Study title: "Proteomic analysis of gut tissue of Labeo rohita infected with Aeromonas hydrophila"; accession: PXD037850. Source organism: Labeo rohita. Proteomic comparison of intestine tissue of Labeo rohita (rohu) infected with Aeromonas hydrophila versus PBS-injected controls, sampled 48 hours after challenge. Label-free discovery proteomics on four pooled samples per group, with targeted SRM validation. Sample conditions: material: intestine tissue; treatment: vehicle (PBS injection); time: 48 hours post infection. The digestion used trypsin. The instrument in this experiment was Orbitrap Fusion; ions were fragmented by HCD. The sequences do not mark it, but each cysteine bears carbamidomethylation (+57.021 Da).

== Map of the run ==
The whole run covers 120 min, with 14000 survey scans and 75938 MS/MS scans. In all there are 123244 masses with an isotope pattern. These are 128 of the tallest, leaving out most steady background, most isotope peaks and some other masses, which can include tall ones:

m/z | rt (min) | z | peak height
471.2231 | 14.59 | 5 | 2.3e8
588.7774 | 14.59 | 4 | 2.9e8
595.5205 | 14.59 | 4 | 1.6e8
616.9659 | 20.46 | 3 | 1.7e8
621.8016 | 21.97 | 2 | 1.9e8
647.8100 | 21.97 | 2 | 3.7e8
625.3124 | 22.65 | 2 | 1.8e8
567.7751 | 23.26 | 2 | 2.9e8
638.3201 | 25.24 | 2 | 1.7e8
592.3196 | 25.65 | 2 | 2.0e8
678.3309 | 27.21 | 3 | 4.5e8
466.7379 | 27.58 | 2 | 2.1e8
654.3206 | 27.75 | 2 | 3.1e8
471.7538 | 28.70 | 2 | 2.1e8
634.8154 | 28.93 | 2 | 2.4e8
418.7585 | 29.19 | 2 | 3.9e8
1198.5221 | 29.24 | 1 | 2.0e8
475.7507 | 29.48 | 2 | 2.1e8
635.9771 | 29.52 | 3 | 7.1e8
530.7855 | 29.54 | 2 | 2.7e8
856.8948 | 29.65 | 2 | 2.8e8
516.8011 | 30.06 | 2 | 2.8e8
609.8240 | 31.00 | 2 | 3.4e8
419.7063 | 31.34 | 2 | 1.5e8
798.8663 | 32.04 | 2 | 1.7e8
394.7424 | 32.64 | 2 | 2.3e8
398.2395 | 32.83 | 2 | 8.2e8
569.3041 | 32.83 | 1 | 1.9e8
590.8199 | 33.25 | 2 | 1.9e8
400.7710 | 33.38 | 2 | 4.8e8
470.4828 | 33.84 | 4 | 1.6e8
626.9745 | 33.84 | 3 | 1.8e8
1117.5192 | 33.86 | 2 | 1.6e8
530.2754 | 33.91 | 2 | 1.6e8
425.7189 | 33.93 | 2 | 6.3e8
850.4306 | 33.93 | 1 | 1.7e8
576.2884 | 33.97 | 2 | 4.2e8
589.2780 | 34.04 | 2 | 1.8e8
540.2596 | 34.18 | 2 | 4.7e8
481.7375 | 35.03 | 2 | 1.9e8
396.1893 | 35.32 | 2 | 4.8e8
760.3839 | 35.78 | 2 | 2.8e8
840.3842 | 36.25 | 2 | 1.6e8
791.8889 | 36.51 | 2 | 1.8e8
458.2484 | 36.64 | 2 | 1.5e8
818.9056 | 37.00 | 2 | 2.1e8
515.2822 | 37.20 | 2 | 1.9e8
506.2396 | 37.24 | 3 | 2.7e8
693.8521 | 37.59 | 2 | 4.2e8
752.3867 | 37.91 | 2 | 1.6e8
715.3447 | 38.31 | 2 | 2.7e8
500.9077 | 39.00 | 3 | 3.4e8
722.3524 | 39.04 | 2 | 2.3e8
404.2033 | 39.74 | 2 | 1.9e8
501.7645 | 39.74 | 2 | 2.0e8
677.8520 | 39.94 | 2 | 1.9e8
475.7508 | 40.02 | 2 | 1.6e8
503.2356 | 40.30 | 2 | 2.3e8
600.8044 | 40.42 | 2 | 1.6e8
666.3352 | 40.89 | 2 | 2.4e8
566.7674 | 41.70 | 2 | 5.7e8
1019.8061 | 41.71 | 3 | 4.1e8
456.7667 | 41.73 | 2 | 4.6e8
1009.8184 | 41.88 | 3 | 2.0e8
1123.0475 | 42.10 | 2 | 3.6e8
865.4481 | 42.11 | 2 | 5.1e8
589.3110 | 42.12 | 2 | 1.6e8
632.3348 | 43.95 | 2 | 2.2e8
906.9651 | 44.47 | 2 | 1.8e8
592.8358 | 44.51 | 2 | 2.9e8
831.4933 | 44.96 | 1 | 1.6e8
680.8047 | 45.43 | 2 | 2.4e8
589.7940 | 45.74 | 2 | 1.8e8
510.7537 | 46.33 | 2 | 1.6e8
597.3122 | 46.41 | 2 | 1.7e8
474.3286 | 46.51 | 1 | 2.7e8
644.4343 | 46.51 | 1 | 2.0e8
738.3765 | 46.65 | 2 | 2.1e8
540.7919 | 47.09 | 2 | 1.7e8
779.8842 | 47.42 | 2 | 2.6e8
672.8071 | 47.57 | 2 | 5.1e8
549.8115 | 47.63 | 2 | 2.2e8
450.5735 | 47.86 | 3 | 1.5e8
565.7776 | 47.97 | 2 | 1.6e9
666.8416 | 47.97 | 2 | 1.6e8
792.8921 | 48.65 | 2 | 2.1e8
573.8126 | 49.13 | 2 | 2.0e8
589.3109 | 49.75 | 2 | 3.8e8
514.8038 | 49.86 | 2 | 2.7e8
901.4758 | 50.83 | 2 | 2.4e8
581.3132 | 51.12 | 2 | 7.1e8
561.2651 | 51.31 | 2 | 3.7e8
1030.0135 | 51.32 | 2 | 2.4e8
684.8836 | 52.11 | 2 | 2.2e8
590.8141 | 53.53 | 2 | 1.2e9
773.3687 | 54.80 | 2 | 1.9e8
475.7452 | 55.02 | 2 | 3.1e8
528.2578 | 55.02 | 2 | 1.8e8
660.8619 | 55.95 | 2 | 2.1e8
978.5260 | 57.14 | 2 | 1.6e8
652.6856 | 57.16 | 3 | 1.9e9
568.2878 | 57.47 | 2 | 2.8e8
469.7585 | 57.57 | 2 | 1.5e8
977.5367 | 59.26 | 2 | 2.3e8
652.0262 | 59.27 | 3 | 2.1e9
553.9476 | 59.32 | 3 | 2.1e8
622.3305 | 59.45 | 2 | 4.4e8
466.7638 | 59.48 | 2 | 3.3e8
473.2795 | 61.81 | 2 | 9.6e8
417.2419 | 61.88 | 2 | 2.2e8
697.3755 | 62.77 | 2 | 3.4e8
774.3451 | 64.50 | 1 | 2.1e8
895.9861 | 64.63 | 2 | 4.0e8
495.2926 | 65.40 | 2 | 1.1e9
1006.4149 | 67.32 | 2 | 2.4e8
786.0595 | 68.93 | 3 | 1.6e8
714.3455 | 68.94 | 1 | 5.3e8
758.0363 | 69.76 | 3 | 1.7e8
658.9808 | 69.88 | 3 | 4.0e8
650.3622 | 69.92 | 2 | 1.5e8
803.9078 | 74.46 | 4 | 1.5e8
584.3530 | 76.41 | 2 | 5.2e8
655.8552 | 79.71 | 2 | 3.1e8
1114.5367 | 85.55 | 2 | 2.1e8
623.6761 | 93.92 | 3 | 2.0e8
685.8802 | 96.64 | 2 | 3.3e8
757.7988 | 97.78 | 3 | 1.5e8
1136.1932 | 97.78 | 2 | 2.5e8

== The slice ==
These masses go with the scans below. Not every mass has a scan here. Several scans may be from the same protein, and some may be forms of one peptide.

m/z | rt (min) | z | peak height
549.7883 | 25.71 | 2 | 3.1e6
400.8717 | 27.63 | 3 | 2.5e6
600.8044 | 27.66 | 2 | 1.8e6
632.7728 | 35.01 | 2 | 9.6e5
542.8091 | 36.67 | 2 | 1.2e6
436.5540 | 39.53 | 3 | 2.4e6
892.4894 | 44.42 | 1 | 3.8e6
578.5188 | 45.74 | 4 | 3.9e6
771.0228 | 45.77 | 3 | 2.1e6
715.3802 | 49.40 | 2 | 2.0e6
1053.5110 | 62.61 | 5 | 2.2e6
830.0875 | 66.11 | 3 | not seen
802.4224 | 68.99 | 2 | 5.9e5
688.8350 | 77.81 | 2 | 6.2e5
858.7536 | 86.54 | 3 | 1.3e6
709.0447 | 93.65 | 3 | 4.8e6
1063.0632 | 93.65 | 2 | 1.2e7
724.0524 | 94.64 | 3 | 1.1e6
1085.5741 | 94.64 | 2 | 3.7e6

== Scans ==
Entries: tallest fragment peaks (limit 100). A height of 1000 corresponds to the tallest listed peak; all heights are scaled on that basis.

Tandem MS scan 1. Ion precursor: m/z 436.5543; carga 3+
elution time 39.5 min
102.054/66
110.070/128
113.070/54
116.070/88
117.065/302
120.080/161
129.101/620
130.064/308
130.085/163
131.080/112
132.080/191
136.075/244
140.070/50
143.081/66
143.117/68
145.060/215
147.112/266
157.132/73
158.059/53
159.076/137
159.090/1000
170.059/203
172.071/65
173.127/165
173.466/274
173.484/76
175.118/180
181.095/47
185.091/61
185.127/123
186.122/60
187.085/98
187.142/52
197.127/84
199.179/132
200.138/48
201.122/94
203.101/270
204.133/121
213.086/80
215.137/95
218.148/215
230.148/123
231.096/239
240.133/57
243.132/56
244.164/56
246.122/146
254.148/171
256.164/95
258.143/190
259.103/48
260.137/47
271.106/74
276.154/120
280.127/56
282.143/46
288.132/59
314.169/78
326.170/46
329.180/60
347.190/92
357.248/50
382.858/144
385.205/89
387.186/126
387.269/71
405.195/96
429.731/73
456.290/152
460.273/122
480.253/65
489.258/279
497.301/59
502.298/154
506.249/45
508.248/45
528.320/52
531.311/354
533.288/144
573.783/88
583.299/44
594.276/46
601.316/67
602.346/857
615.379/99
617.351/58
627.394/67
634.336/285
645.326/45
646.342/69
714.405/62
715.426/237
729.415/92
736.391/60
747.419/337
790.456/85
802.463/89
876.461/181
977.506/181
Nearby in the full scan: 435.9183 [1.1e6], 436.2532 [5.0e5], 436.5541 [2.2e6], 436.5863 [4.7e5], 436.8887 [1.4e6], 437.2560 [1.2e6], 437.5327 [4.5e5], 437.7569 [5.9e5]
Call: GSWTELTKEEK
Posterior probability: 99%
Peak assignments:
147.112	y(1)+
276.154	y(2)+
405.195	y(3)+
203.101	y(3)++
533.288	y(4)+
634.336	y(5)+
747.419	y(6)+
876.461	y(7)+
977.506	y(8)+
489.258	y(8)++
145.060	b(2)+
129.101	y(1)-H2O+
130.085	y(1)-NH3+
258.143	y(2)-H2O+
387.186	y(3)-H2O+
729.415	y(6)-H2O+
429.731	y(7)-H2O++
480.253	y(8)-H2O++
573.783	y(9)-NH3++
117.065	a(2)+
102.054	immonium E
159.090	immonium W
Likely co-fragmented peptide: ASIAALEAK (2+, m/z 437.26): b(2)+ 159.076, y(2)+ 218.148, y(3)+ 347.190, y(4)+ 460.273, y(5)+ 531.311, y(6)+ 602.346, y(7)+ 715.426, y(8)+ 802.463

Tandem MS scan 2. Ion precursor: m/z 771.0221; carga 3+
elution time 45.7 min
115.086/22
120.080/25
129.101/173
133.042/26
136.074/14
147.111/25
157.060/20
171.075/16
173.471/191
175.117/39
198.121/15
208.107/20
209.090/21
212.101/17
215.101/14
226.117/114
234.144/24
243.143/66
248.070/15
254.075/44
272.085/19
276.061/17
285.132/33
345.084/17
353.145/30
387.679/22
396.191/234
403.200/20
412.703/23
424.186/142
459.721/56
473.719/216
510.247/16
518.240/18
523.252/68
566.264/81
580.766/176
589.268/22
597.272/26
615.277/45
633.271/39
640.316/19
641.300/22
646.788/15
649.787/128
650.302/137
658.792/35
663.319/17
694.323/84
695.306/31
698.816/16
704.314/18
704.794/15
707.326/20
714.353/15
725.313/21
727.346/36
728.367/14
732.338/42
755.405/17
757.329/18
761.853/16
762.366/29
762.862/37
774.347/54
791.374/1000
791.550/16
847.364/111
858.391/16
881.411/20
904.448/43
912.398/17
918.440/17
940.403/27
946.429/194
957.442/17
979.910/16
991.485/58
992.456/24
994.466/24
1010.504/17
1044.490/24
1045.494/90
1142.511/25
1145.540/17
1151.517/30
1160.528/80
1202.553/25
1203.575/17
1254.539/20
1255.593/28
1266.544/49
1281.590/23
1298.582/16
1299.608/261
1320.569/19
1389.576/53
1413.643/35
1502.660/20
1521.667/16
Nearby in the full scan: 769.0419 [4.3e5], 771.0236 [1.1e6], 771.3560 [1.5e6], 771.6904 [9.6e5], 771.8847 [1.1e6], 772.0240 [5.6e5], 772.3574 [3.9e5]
Call: AAHTHDVDVVDCSIPQYNNR
Posterior probability: 99%
Peak assignments:
175.117	y(1)+
403.200	y(3)+
566.264	y(4)+
694.323	y(5)+
791.374	y(6)+
396.191	y(6)++
904.448	y(7)+
991.485	y(8)+
1151.517	y(9)+
1266.544	y(10)+
518.240	b(5)+
633.271	b(6)+
732.338	b(7)+
847.364	b(8)+
424.186	b(8)++
946.429	b(9)+
473.719	b(9)++
1045.494	b(10)+
523.252	b(10)++
1160.528	b(11)+
580.766	b(11)++
1320.569	b(12)+
774.347	y(6)-NH3+
387.679	y(6)-NH3++
1142.511	b(11)-H2O+
1389.576	b(13)-H2O+
1502.660	b(14)-H2O+
115.086	a(2)+
918.440	a(9)+
198.121	int. PQ-CO
215.101	int. DV
226.117	int. PQ
248.070	int. CS
276.061	int. DC
133.042	immonium C(cam)
136.074	immonium Y

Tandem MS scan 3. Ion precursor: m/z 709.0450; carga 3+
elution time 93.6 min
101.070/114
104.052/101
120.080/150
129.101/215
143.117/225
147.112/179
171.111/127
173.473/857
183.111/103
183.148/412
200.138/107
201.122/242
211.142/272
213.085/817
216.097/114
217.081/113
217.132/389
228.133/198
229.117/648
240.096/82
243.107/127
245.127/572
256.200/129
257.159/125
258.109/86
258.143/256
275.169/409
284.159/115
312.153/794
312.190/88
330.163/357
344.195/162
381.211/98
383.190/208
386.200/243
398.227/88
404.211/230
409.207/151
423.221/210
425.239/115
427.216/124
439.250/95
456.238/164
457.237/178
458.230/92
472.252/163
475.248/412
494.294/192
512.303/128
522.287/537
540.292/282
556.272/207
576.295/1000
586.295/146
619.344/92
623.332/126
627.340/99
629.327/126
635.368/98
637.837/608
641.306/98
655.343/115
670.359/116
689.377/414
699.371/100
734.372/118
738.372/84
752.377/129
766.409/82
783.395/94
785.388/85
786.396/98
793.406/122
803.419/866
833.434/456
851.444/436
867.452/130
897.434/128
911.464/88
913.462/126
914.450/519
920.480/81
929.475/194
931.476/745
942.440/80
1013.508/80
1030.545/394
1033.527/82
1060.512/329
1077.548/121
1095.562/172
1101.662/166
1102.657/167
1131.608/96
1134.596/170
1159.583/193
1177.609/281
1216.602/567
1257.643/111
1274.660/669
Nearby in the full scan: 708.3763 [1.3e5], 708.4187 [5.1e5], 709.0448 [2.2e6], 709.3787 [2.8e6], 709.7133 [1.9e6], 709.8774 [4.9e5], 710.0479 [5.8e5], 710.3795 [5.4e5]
Call: LDTPLPDVPFVQNLTAEQK
Posterior probability: 99%
Peak assignments:
147.112	y(1)+
275.169	y(2)+
404.211	y(3)+
475.248	y(4)+
576.295	y(5)+
689.377	y(6)+
803.419	y(7)+
931.476	y(8)+
1030.545	y(9)+
1177.609	y(10)+
1274.660	y(11)+
637.837	y(11)++
793.406	y(14)++
229.117	b(2)+
330.163	b(3)+
427.216	b(4)+
752.377	b(7)+
851.444	b(8)+
1095.562	b(10)+
129.101	y(1)-H2O+
257.159	y(2)-H2O+
258.143	y(2)-NH3+
386.200	y(3)-H2O+
457.237	y(4)-H2O+
786.396	y(7)-NH3+
913.462	y(8)-H2O+
914.450	y(8)-NH3+
1257.643	y(11)-NH3+
629.327	y(11)-NH3++
312.153	b(3)-H2O+
409.207	b(4)-H2O+
522.287	b(5)-H2O+
619.344	b(6)-H2O+
734.372	b(7)-H2O+
833.434	b(8)-H2O+
1077.548	b(10)-H2O+
201.122	a(2)+
183.148	int. PL-CO
200.138	int. VQ-CO
211.142	int. PL
213.085	int. PD
217.081	int. DT
217.132	int. PF-CO
228.133	int. VQ
240.096	int. EQ-H2O
243.107	int. QN
245.127	int. PF
258.109	int. EQ
312.190	int. TPL
344.195	int. VPF
423.221	int. PLPD
425.239	int. LPDV
472.252	int. PFVQ
556.272	int. PDVPF
586.295	int. PFVQN
655.343	int. PDVPFV
101.070	immonium Q
120.080	immonium F
Likely co-fragmented peptide: RLWDLSASMVGLA (2+, m/z 709.88): b(8)+ 929.475, b(9)+ 1060.512, b(10)+ 1159.583, b(11)+ 1216.602

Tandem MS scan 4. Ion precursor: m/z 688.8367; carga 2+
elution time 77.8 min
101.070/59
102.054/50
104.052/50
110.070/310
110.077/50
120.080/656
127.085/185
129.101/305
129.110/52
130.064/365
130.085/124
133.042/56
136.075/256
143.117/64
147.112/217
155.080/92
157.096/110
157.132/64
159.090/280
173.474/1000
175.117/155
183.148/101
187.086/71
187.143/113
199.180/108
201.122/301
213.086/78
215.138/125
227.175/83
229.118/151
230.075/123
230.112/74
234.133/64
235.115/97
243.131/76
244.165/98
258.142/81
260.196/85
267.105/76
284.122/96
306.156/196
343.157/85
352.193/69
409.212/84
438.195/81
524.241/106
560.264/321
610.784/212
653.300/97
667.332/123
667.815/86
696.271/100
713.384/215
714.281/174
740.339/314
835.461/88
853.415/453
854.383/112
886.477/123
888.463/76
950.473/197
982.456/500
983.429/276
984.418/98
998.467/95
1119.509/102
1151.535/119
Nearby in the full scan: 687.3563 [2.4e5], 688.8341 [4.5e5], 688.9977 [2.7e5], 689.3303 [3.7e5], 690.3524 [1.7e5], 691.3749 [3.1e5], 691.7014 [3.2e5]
Call: (+43.01)-LTHELSFAEMR
Posterior probability: 85%
Peak assignments:
175.117	y(1)+
306.156	y(2)+
653.300	y(5)+
740.339	y(6)+
853.415	y(7)+
982.456	y(8)+
1119.509	y(9)+
560.264	y(9)++
610.784	y(10)++
157.096	b(1)+
258.142	b(2)+
524.241	b(4)+
129.101	a(1)+
102.054	immonium E
104.052	immonium M
110.070	immonium H
120.080	immonium F

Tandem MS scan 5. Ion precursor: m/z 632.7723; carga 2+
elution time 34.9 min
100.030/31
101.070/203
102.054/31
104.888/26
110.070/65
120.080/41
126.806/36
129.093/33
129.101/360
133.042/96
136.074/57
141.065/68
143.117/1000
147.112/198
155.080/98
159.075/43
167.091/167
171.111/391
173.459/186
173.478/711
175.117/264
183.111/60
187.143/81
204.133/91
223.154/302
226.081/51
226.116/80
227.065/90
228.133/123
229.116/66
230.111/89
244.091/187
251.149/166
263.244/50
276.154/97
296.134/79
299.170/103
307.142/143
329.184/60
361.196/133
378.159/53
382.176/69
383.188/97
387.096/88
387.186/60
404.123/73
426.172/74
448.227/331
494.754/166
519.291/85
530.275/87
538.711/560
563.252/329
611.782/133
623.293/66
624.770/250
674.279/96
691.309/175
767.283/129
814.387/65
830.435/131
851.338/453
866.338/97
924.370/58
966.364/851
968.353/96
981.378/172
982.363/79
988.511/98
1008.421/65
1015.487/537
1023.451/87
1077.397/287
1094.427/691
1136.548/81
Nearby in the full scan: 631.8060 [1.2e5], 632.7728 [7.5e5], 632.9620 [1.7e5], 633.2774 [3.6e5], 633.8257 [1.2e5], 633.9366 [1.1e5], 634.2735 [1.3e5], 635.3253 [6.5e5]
Call: AVQDCQDSWR
Posterior probability: 99%
Peak assignments:
175.117	y(1)+
361.196	y(2)+
448.227	y(3)+
563.252	y(4)+
691.309	y(5)+
851.338	y(6)+
426.172	y(6)++
966.364	y(7)+
1094.427	y(8)+
171.111	b(2)+
299.170	b(3)+
674.279	y(5)-NH3+
1077.397	y(8)-NH3+
538.711	y(8)-H2O++
143.117	a(2)+
228.133	int. VQ
244.091	int. QD
404.123	int. QDC
101.070	immonium Q
133.042	immonium C(cam)

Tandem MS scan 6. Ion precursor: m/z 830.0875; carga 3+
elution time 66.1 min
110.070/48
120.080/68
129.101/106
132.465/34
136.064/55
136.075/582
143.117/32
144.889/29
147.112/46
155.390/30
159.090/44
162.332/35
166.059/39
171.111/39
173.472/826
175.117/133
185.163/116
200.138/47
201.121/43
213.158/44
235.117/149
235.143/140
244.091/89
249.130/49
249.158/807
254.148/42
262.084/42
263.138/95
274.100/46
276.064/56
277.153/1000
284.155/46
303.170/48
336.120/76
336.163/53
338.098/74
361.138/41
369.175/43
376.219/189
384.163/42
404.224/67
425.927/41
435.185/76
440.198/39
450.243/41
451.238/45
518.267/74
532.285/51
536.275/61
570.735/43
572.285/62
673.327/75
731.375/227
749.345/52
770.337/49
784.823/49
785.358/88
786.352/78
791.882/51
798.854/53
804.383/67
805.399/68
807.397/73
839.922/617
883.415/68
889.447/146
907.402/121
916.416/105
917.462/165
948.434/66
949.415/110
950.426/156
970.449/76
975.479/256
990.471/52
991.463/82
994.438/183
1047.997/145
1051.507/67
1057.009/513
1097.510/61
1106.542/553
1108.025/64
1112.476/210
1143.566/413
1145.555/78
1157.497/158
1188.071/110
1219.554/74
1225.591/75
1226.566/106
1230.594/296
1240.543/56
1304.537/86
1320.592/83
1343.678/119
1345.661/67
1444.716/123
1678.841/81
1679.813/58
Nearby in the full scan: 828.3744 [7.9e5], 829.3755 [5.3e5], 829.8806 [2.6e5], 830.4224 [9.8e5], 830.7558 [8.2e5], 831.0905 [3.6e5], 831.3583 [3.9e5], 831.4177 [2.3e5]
Call: IYVYGDVPHTLSPESVAQQTQR
Posterior probability: 99%
Peak assignments:
175.117	y(1)+
303.170	y(2)+
404.224	y(3)+
532.285	y(4)+
731.375	y(6)+
917.462	y(8)+
1143.566	y(10)+
572.285	y(10)++
1230.594	y(11)+
1343.678	y(12)+
1444.716	y(13)+
1678.841	y(15)+
839.922	y(15)++
889.447	y(16)++
975.479	y(18)++
1057.009	y(19)++
1106.542	y(20)++
1188.071	y(21)++
277.153	b(2)+
376.219	b(3)+
1145.555	b(10)+
1345.661	b(12)+
673.327	b(12)++
1047.997	y(19)-H2O++
249.158	a(2)+
143.117	int. VA-CO
171.111	int. VA
201.121	int. LS
235.117	int. PH
235.143	int. YV-CO
263.138	int. YV
336.163	int. PHT
369.175	int. GDVP
435.185	int. VYGD
536.275	int. PHTLS
110.070	immonium H
136.075	immonium Y
Likely co-fragmented peptide: GADIM(+15.99)YSGTIDCWR (2+, m/z 830.86): b(3)+ 244.091, y(7)+ 907.402, y(8)+ 994.438, y(9)+ 1157.497

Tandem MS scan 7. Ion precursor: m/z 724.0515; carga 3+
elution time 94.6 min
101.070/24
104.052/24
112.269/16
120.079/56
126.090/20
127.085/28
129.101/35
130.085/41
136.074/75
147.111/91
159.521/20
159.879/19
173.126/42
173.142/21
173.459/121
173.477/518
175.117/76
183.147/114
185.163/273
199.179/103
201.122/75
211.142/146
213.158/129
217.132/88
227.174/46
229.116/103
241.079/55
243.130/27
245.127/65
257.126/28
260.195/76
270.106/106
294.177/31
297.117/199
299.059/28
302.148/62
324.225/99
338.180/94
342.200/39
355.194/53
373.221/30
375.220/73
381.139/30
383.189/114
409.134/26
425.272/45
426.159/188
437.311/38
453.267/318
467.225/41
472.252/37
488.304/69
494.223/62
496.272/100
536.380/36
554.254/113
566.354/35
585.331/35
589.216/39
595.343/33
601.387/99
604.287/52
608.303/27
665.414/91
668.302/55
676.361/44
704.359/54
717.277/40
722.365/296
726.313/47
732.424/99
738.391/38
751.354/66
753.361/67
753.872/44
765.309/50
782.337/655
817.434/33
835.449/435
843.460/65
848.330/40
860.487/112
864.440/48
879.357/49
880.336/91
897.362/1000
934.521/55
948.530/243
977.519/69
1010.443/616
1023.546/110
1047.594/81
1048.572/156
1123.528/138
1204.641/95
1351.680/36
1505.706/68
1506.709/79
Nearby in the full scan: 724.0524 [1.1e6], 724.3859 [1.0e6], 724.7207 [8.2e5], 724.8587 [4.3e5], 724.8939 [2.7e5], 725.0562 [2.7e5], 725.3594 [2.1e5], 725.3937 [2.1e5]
Call: LVPLLEPGDIIIDGGNSEYR
Posterior probability: 99%
Peak assignments:
175.117	y(1)+
338.180	y(2)+
467.225	y(3)+
554.254	y(4)+
668.302	y(5)+
782.337	y(7)+
897.362	y(8)+
1010.443	y(9)+
1123.528	y(10)+
1505.706	y(14)+
753.361	y(14)++
213.158	b(2)+
536.380	b(5)+
665.414	b(6)+
934.521	b(9)+
1047.594	b(10)+
765.309	y(7)-NH3+
879.357	y(8)-H2O+
880.336	y(8)-NH3+
185.163	a(2)+
270.106	int. PGD
324.225	int. PLL
342.200	int. DII
383.189	int. PGDI
453.267	int. PLLE
496.272	int. PGDII
136.074	immonium Y
1506.709	y(14)+ isotope

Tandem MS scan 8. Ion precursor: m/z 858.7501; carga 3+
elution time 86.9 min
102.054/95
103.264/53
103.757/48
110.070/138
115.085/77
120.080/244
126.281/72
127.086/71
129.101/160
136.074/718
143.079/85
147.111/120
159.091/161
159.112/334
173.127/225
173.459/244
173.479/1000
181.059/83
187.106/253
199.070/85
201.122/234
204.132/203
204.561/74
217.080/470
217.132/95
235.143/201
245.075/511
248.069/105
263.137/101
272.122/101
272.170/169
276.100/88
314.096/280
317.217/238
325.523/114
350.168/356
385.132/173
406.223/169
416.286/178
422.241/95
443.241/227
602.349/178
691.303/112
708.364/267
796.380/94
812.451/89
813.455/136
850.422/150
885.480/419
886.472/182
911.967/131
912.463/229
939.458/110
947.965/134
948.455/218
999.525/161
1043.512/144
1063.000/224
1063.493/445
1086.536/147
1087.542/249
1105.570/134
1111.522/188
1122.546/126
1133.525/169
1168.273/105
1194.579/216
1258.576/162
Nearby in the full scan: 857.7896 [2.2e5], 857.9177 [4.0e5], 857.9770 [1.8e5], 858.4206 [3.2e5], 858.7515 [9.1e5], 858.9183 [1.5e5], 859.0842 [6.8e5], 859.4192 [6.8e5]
Call: DESASYVAWGHSSVVNPWGEVIGK
Posterior probability: 90%
Peak assignments:
147.111	y(1)+
204.132	y(2)+
317.217	y(3)+
159.112	y(3)++
416.286	y(4)+
602.349	y(6)+
885.480	y(8)+
443.241	y(8)++
999.525	y(9)+
911.967	y(17)++
1086.536	y(20)++
245.075	b(2)+
129.101	y(1)-H2O+
187.106	y(2)-NH3+
314.096	b(3)-H2O+
385.132	b(4)-H2O+
217.080	a(2)+
350.168	int. SYV
102.054	immonium E
110.070	immonium H
136.074	immonium Y
159.091	immonium W
912.463	y(17)++ isotope

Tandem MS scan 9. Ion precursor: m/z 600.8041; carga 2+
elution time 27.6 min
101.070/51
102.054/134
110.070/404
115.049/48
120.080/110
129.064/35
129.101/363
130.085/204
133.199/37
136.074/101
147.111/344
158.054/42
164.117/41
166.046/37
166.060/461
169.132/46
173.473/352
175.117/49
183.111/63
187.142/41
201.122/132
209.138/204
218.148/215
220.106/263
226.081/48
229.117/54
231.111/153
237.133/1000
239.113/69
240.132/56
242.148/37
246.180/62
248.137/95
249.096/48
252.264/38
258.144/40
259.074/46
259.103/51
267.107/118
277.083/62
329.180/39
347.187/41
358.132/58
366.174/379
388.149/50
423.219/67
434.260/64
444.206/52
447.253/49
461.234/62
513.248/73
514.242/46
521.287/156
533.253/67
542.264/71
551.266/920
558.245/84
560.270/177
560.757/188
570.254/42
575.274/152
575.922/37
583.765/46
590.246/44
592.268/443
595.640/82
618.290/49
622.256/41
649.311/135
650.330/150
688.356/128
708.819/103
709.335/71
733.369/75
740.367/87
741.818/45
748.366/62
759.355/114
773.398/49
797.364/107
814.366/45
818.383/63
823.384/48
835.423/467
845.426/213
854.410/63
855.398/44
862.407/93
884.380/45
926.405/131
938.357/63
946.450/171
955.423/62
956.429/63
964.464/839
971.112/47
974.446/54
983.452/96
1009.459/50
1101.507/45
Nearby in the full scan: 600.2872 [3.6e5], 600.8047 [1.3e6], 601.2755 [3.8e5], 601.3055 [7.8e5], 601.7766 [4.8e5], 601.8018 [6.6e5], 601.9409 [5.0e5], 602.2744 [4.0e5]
Call: VHEFLNNEAK
Posterior probability: 99%
Peak assignments:
147.111	y(1)+
218.148	y(2)+
347.187	y(3)+
461.234	y(4)+
575.274	y(5)+
688.356	y(6)+
835.423	y(7)+
964.464	y(8)+
551.266	y(9)++
237.133	b(2)+
366.174	b(3)+
740.367	b(6)+
854.410	b(7)+
983.452	b(8)+
129.101	y(1)-H2O+
130.085	y(1)-NH3+
201.122	y(2)-NH3+
329.180	y(3)-H2O+
444.206	y(4)-NH3+
558.245	y(5)-NH3+
946.450	y(8)-H2O+
542.264	y(9)-H2O++
209.138	a(2)+
239.113	int. HE-CO
249.096	int. HE-H2O
267.107	int. HE
358.132	int. NNE
102.054	immonium E
110.070	immonium H
120.080	immonium F
Likely co-fragmented peptide: QFEM(+15.99)ESSTVK (2+, m/z 601.28): y(2)+ 246.180, y(4)+ 434.260, y(5)+ 521.287, y(6)+ 650.330, y(7)+ 797.364, y(8)+ 926.405

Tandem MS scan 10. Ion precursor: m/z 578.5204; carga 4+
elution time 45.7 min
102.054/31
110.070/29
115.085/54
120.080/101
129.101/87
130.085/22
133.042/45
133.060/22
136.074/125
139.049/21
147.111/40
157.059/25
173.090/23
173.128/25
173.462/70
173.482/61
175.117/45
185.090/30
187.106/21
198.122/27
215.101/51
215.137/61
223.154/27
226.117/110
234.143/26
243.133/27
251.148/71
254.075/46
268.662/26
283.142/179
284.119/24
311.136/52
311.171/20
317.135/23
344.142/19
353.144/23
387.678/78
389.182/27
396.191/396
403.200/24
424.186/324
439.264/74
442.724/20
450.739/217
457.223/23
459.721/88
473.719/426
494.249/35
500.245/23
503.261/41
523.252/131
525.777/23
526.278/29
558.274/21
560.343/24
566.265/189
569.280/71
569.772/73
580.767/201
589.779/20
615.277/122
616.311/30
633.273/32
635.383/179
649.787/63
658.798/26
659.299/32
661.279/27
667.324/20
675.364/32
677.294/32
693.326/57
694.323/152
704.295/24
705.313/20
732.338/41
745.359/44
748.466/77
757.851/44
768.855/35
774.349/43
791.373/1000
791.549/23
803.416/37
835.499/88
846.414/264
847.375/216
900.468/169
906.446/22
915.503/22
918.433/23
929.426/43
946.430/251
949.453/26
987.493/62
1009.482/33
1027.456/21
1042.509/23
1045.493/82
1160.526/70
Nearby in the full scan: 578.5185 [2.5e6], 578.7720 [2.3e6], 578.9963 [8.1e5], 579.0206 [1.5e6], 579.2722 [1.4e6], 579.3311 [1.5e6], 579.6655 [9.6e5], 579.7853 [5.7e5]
The same neutral mass as scan 2, at another charge and at about the same time. The peaks in common include scan 2's b(11)+, b(11)++, y(1)+, y(3)+, y(4)+, y(5)+, y(6)+ and y(6)++.
Call: AAHTHDVDVVDCSIPQYNNR
Posterior probability: 99%
Peak assignments:
175.117	y(1)+
403.200	y(3)+
566.265	y(4)+
694.323	y(5)+
791.373	y(6)+
396.191	y(6)++
633.273	b(6)+
317.135	b(6)++
732.338	b(7)+
424.186	b(8)++
946.430	b(9)+
473.719	b(9)++
1045.493	b(10)+
523.252	b(10)++
1160.526	b(11)+
580.767	b(11)++
704.295	b(13)++
677.294	y(5)-NH3+
774.349	y(6)-NH3+
387.678	y(6)-NH3++
115.085	a(2)+
918.433	a(9)+
187.106	int. DV-CO
198.122	int. PQ-CO
215.101	int. DV
226.117	int. PQ
389.182	int. PQY
110.070	immonium H
133.042	immonium C(cam)
136.074	immonium Y

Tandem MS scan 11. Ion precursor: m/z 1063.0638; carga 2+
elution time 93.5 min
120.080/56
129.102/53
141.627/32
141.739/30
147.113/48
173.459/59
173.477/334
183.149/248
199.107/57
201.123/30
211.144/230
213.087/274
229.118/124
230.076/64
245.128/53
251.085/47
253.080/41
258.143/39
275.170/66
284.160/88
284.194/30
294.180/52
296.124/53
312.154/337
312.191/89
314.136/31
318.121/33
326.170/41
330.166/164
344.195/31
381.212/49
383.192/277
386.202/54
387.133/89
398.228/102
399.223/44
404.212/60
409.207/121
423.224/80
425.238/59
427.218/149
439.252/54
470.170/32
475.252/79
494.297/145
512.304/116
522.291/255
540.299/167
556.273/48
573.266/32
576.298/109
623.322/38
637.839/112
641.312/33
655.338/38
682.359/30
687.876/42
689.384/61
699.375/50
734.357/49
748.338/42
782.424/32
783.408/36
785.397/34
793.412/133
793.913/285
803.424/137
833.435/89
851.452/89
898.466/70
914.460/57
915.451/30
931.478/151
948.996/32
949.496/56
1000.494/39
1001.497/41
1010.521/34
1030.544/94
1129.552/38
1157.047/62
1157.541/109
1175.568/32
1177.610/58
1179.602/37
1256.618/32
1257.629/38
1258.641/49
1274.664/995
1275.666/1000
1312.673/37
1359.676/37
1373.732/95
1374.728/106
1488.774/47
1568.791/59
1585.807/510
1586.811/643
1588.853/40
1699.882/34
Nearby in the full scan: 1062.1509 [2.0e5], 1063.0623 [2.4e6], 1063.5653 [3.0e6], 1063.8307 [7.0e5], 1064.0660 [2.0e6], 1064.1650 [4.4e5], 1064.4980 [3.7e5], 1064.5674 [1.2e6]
Same neutral mass as scan 3, at another charge and at about the same time. Shared peaks include scan 3's y(6)+, y(7)+, y(8)+, y(9)+, y(10)+, y(11)+, y(11)++ and y(14)++.
Call: LDTPLPDVPFVQNLTAEQK
Posterior probability: 99%
Peak assignments:
147.113	y(1)+
275.170	y(2)+
404.212	y(3)+
475.252	y(4)+
576.298	y(5)+
689.384	y(6)+
803.424	y(7)+
931.478	y(8)+
1030.544	y(9)+
1177.610	y(10)+
1274.664	y(11)+
637.839	y(11)++
1373.732	y(12)+
1488.774	y(13)+
1585.807	y(14)+
793.412	y(14)++
898.466	y(16)++
948.996	y(17)++
229.118	b(2)+
330.166	b(3)+
427.218	b(4)+
540.299	b(5)+
851.452	b(8)+
129.102	y(1)-H2O+
258.143	y(2)-NH3+
386.202	y(3)-H2O+
914.460	y(8)-NH3+
1257.629	y(11)-NH3+
1568.791	y(14)-NH3+
312.154	b(3)-H2O+
409.207	b(4)-H2O+
522.291	b(5)-H2O+
734.357	b(7)-H2O+
833.435	b(8)-H2O+
201.123	a(2)+
399.223	a(4)+
512.304	a(5)+
183.149	int. PL-CO
199.107	int. TP
211.144	int. PL
213.087	int. PD
245.128	int. PF
294.180	int. TPL-H2O
296.124	int. DTP-H2O
312.191	int. TPL
314.136	int. DTP
326.170	int. LPD
344.195	int. VPF
423.224	int. PLPD
425.238	int. LPDV
556.273	int. PDVPF
655.338	int. PDVPFV
699.375	int. PFVQNL
120.080	immonium F
949.496	y(17)++ isotope
1258.641	y(11)-NH3+ isotope
1275.666	y(11)+ isotope
1374.728	y(12)+ isotope
1586.811	y(14)+ isotope

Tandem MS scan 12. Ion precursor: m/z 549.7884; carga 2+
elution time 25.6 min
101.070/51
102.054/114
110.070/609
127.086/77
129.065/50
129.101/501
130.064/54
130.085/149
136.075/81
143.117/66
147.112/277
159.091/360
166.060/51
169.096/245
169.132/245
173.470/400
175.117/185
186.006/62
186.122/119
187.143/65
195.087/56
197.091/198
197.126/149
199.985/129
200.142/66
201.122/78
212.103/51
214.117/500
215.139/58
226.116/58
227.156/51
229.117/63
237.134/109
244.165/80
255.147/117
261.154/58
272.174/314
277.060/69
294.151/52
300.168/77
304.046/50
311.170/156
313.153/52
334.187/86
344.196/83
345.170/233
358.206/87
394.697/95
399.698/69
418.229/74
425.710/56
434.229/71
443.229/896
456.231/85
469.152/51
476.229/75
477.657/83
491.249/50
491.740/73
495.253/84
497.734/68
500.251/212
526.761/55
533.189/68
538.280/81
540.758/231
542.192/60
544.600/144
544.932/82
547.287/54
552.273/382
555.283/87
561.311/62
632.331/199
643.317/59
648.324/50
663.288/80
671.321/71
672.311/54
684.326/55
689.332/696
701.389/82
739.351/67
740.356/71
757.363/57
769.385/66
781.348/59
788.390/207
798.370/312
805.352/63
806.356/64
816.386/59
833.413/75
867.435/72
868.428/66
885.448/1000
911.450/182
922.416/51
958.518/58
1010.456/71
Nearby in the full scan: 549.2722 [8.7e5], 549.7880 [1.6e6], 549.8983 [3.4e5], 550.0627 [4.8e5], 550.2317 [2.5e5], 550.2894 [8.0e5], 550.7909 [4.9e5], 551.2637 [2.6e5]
Call: VNPVHGFSNK
Posterior probability: 99%
Peak assignments:
147.112	y(1)+
261.154	y(2)+
495.253	y(4)+
552.273	y(5)+
689.332	y(6)+
345.170	y(6)++
885.448	y(8)+
443.229	y(8)++
500.251	y(9)++
214.117	b(2)+
311.170	b(3)+
129.101	y(1)-H2O+
130.085	y(1)-NH3+
671.321	y(6)-H2O+
672.311	y(6)-NH3+
867.435	y(8)-H2O+
868.428	y(8)-NH3+
491.249	y(9)-H2O++
491.740	y(9)-NH3++
197.091	b(2)-NH3+
294.151	b(6)-NH3++
186.122	a(2)+
169.132	int. PV-CO
195.087	int. HG
197.126	int. PV
212.103	int. NP
237.134	int. VH
334.187	int. PVH
110.070	immonium H

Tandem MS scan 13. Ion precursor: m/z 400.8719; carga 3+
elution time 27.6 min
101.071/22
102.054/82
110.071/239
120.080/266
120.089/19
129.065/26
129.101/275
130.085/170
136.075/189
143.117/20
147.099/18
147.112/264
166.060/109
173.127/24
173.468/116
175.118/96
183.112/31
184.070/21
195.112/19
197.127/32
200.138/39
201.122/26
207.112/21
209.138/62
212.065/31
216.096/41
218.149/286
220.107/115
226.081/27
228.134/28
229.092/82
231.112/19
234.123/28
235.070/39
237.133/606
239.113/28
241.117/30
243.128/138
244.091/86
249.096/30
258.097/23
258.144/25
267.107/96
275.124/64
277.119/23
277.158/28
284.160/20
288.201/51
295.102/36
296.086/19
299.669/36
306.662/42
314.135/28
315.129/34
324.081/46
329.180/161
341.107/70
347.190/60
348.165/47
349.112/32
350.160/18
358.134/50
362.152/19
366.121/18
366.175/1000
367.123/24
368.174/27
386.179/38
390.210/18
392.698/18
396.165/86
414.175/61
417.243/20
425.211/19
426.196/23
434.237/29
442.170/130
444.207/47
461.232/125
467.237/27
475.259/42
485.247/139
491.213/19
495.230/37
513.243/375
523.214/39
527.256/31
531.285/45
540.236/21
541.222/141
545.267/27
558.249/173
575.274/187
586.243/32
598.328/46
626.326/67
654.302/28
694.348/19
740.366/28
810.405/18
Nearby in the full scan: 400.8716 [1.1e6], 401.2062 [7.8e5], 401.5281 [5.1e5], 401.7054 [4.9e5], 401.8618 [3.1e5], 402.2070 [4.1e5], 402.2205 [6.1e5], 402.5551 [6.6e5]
The same neutral mass as scan 9, at another charge and at about the same time. Shared peaks include scan 9's b(2)+, b(3)+, b(6)+, y(1)+, y(2)+, y(3)+, y(4)+ and y(5)+.
Call: VHEFLNNEAK
Posterior probability: 99%
Peak assignments:
147.112	y(1)+
218.149	y(2)+
347.190	y(3)+
461.232	y(4)+
575.274	y(5)+
237.133	b(2)+
366.175	b(3)+
513.243	b(4)+
626.326	b(5)+
740.366	b(6)+
129.101	y(1)-H2O+
130.085	y(1)-NH3+
200.138	y(2)-H2O+
201.122	y(2)-NH3+
329.180	y(3)-H2O+
444.207	y(4)-NH3+
558.249	y(5)-NH3+
348.165	b(3)-H2O+
495.230	b(4)-H2O+
209.138	a(2)+
485.247	a(4)+
598.328	a(5)+
216.096	int. NE-CO
226.081	int. NE-H2O
228.134	int. LN
229.092	int. NN
239.113	int. HE-CO
244.091	int. NE
249.096	int. HE-H2O
267.107	int. HE
277.119	int. EF
315.129	int. NEA
358.134	int. NNE
396.165	int. HEF-H2O
414.175	int. HEF
527.256	int. HEFL
102.054	immonium E
110.071	immonium H
120.080	immonium F

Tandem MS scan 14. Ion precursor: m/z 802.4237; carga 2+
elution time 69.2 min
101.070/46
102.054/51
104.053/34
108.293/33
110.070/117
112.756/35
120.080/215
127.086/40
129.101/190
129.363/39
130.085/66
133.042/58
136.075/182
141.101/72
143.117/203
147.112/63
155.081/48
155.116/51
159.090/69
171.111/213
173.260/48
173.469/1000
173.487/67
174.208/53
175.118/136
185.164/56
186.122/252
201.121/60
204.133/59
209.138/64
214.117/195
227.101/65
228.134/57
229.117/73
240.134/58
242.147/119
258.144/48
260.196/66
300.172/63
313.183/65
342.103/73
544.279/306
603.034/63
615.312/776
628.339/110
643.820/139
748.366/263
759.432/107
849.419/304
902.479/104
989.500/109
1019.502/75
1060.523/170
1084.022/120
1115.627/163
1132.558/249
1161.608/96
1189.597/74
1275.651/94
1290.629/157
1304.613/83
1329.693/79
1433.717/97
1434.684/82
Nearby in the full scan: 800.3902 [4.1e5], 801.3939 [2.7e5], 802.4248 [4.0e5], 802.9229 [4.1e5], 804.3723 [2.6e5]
Call: AVASCSEEAVQVLLK
Posterior probability: 85%
Peak assignments:
147.112	y(1)+
260.196	y(2)+
1115.627	y(10)+
1275.651	y(11)+
1433.717	y(13)+
171.111	b(2)+
242.147	b(3)+
129.101	y(1)-H2O+
130.085	y(1)-NH3+
143.117	a(2)+
101.070	immonium Q
102.054	immonium E
133.042	immonium C(cam)

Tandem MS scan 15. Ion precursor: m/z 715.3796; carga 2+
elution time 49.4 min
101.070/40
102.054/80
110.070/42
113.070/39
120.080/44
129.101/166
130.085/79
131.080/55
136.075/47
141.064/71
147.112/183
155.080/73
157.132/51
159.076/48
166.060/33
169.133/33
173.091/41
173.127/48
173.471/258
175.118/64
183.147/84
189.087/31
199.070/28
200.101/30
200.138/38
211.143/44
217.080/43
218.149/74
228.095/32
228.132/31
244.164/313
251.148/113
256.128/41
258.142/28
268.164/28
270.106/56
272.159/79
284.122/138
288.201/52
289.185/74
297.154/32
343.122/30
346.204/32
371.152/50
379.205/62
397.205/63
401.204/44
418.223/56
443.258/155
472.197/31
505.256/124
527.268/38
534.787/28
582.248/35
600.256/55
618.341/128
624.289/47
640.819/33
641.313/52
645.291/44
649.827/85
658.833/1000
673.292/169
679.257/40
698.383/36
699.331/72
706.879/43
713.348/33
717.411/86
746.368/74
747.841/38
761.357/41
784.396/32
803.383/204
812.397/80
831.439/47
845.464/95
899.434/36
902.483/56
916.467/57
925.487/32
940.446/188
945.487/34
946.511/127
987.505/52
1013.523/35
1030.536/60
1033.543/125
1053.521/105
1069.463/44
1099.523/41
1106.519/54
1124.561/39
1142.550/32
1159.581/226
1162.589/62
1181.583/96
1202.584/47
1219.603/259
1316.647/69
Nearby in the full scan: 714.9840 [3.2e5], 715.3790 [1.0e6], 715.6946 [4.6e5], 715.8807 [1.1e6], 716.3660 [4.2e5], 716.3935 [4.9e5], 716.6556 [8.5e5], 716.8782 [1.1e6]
Call: IPGESTQVLSEAAK
Posterior probability: 99%
Peak assignments:
147.112	y(1)+
218.149	y(2)+
289.185	y(3)+
418.223	y(4)+
505.256	y(5)+
618.341	y(6)+
717.411	y(7)+
845.464	y(8)+
946.511	y(9)+
1033.543	y(10)+
1162.589	y(11)+
1219.603	y(12)+
1316.647	y(13)+
658.833	y(13)++
211.143	b(2)+
268.164	b(3)+
397.205	b(4)+
713.348	b(7)+
812.397	b(8)+
925.487	b(9)+
129.101	y(1)-H2O+
130.085	y(1)-NH3+
200.138	y(2)-H2O+
272.159	y(3)-NH3+
401.204	y(4)-NH3+
1202.584	y(12)-NH3+
649.827	y(13)-H2O++
183.147	a(2)+
155.080	int. PG
189.087	int. ST
199.070	int. ES-H2O
217.080	int. ES
228.132	int. QV
284.122	int. PGE
371.152	int. PGES
472.197	int. PGEST
600.256	int. PGESTQ
101.070	immonium Q
102.054	immonium E

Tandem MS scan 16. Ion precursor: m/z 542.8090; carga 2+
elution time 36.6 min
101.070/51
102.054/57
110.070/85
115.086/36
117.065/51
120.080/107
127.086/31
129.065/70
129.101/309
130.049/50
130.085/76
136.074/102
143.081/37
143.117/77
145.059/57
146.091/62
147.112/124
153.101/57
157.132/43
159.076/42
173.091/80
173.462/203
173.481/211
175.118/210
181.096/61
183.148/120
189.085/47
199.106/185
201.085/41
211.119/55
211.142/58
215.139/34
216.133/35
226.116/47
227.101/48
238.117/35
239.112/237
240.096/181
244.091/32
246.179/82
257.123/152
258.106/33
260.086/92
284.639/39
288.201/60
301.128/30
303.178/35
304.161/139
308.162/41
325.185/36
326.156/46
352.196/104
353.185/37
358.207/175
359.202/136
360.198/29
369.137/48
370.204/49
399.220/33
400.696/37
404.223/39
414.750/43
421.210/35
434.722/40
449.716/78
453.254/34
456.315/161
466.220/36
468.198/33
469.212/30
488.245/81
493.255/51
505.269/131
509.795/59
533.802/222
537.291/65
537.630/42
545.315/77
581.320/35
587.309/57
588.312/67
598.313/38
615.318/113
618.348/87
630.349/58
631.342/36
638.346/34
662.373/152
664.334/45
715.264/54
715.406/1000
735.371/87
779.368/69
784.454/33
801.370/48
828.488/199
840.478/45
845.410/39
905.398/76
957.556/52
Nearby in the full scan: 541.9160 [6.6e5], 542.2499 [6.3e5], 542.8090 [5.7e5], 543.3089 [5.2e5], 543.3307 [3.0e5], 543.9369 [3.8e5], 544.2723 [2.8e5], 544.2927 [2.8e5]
Call: QQIPITTQR
Posterior probability: 99%
Peak assignments:
175.118	y(1)+
303.178	y(2)+
404.223	y(3)+
505.269	y(4)+
618.348	y(5)+
715.406	y(6)+
358.207	y(6)++
828.488	y(7)+
414.750	y(7)++
257.123	b(2)+
370.204	b(3)+
488.245	y(4)-NH3+
239.112	b(2)-H2O+
240.096	b(2)-NH3+
352.196	b(3)-H2O+
101.070	a(1)+
533.802	precursor-H2O++

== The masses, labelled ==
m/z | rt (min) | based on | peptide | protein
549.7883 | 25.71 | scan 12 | VNPVHGFSNK | Cytochrome c oxidase subunit 4 (A0ABQ8LGK2)
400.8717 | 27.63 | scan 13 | VHEFLNNEAK | 6-phosphogluconate dehydrogenase, decarboxylating (A0ABQ8LG38)
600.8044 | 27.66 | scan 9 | VHEFLNNEAK | 6-phosphogluconate dehydrogenase, decarboxylating (A0ABQ8LG38)
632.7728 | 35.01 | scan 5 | AVQDCQDSWR | 6-phosphogluconate dehydrogenase, decarboxylating (A0ABQ8LG38)
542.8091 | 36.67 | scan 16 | QQIPITTQR | omega-amidase (A0A498LLS5)
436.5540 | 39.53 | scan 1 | GSWTELTKEEK | Cytochrome c oxidase subunit 4 (A0ABQ8LGK2)
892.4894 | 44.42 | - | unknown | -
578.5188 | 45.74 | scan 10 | AAHTHDVDVVDCSIPQYNNR | Cytochrome c oxidase subunit 4 (A0ABQ8LGK2)
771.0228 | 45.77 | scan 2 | AAHTHDVDVVDCSIPQYNNR | Cytochrome c oxidase subunit 4 (A0ABQ8LGK2)
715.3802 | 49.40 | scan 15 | IPGESTQVLSEAAK | omega-amidase (A0A498LLS5)
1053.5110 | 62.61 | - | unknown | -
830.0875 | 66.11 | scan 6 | IYVYGDVPHTLSPESVAQQTQR | Cytochrome c oxidase subunit 4 (A0ABQ8LGK2)
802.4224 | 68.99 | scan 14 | AVASCSEEAVQVLLK | Serine threonine-phosphatase 6 regulatory ankyrin repeat subunit A isoform X1 (A0A498LBT4)
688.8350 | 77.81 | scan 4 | (+43.01)-LTHELSFAEMR | Cytochrome c oxidase subunit 4 (A0ABQ8LGK2)
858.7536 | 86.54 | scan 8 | DESASYVAWGHSSVVNPWGEVIGK | omega-amidase (A0A498LLS5)
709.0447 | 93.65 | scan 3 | LDTPLPDVPFVQNLTAEQK | Cytochrome c oxidase subunit 4 (A0ABQ8LGK2)
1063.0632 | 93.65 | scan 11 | LDTPLPDVPFVQNLTAEQK | Cytochrome c oxidase subunit 4 (A0ABQ8LGK2)
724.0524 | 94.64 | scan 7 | LVPLLEPGDIIIDGGNSEYR | 6-phosphogluconate dehydrogenase, decarboxylating (A0ABQ8LG38)
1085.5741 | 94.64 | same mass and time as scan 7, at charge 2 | LVPLLEPGDIIIDGGNSEYR | 6-phosphogluconate dehydrogenase, decarboxylating (A0ABQ8LG38)

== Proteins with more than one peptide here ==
- Scans 1, 2, 3, 4, 6, 10, 11 and 12: 6 peptides of Cytochrome c oxidase subunit 4 (H4Q32_020057, A0ABQ8LGK2). These scans cover residues 27-65, 73-83, 89-99, 128-149 and 155-164 of its 173 residues.
- Scans 5, 7, 9 and 13: 3 peptides of 6-phosphogluconate dehydrogenase, decarboxylating (H4Q32_015648, A0ABQ8LG38). These scans cover residues 67-76, 116-135 and 426-435 of its 511 residues.
- Scans 8, 15 and 16: 3 peptides of omega-amidase (ROHU_011682, A0A498LLS5). These scans cover residues 62-75, 212-235 and 257-265 of its 278 residues.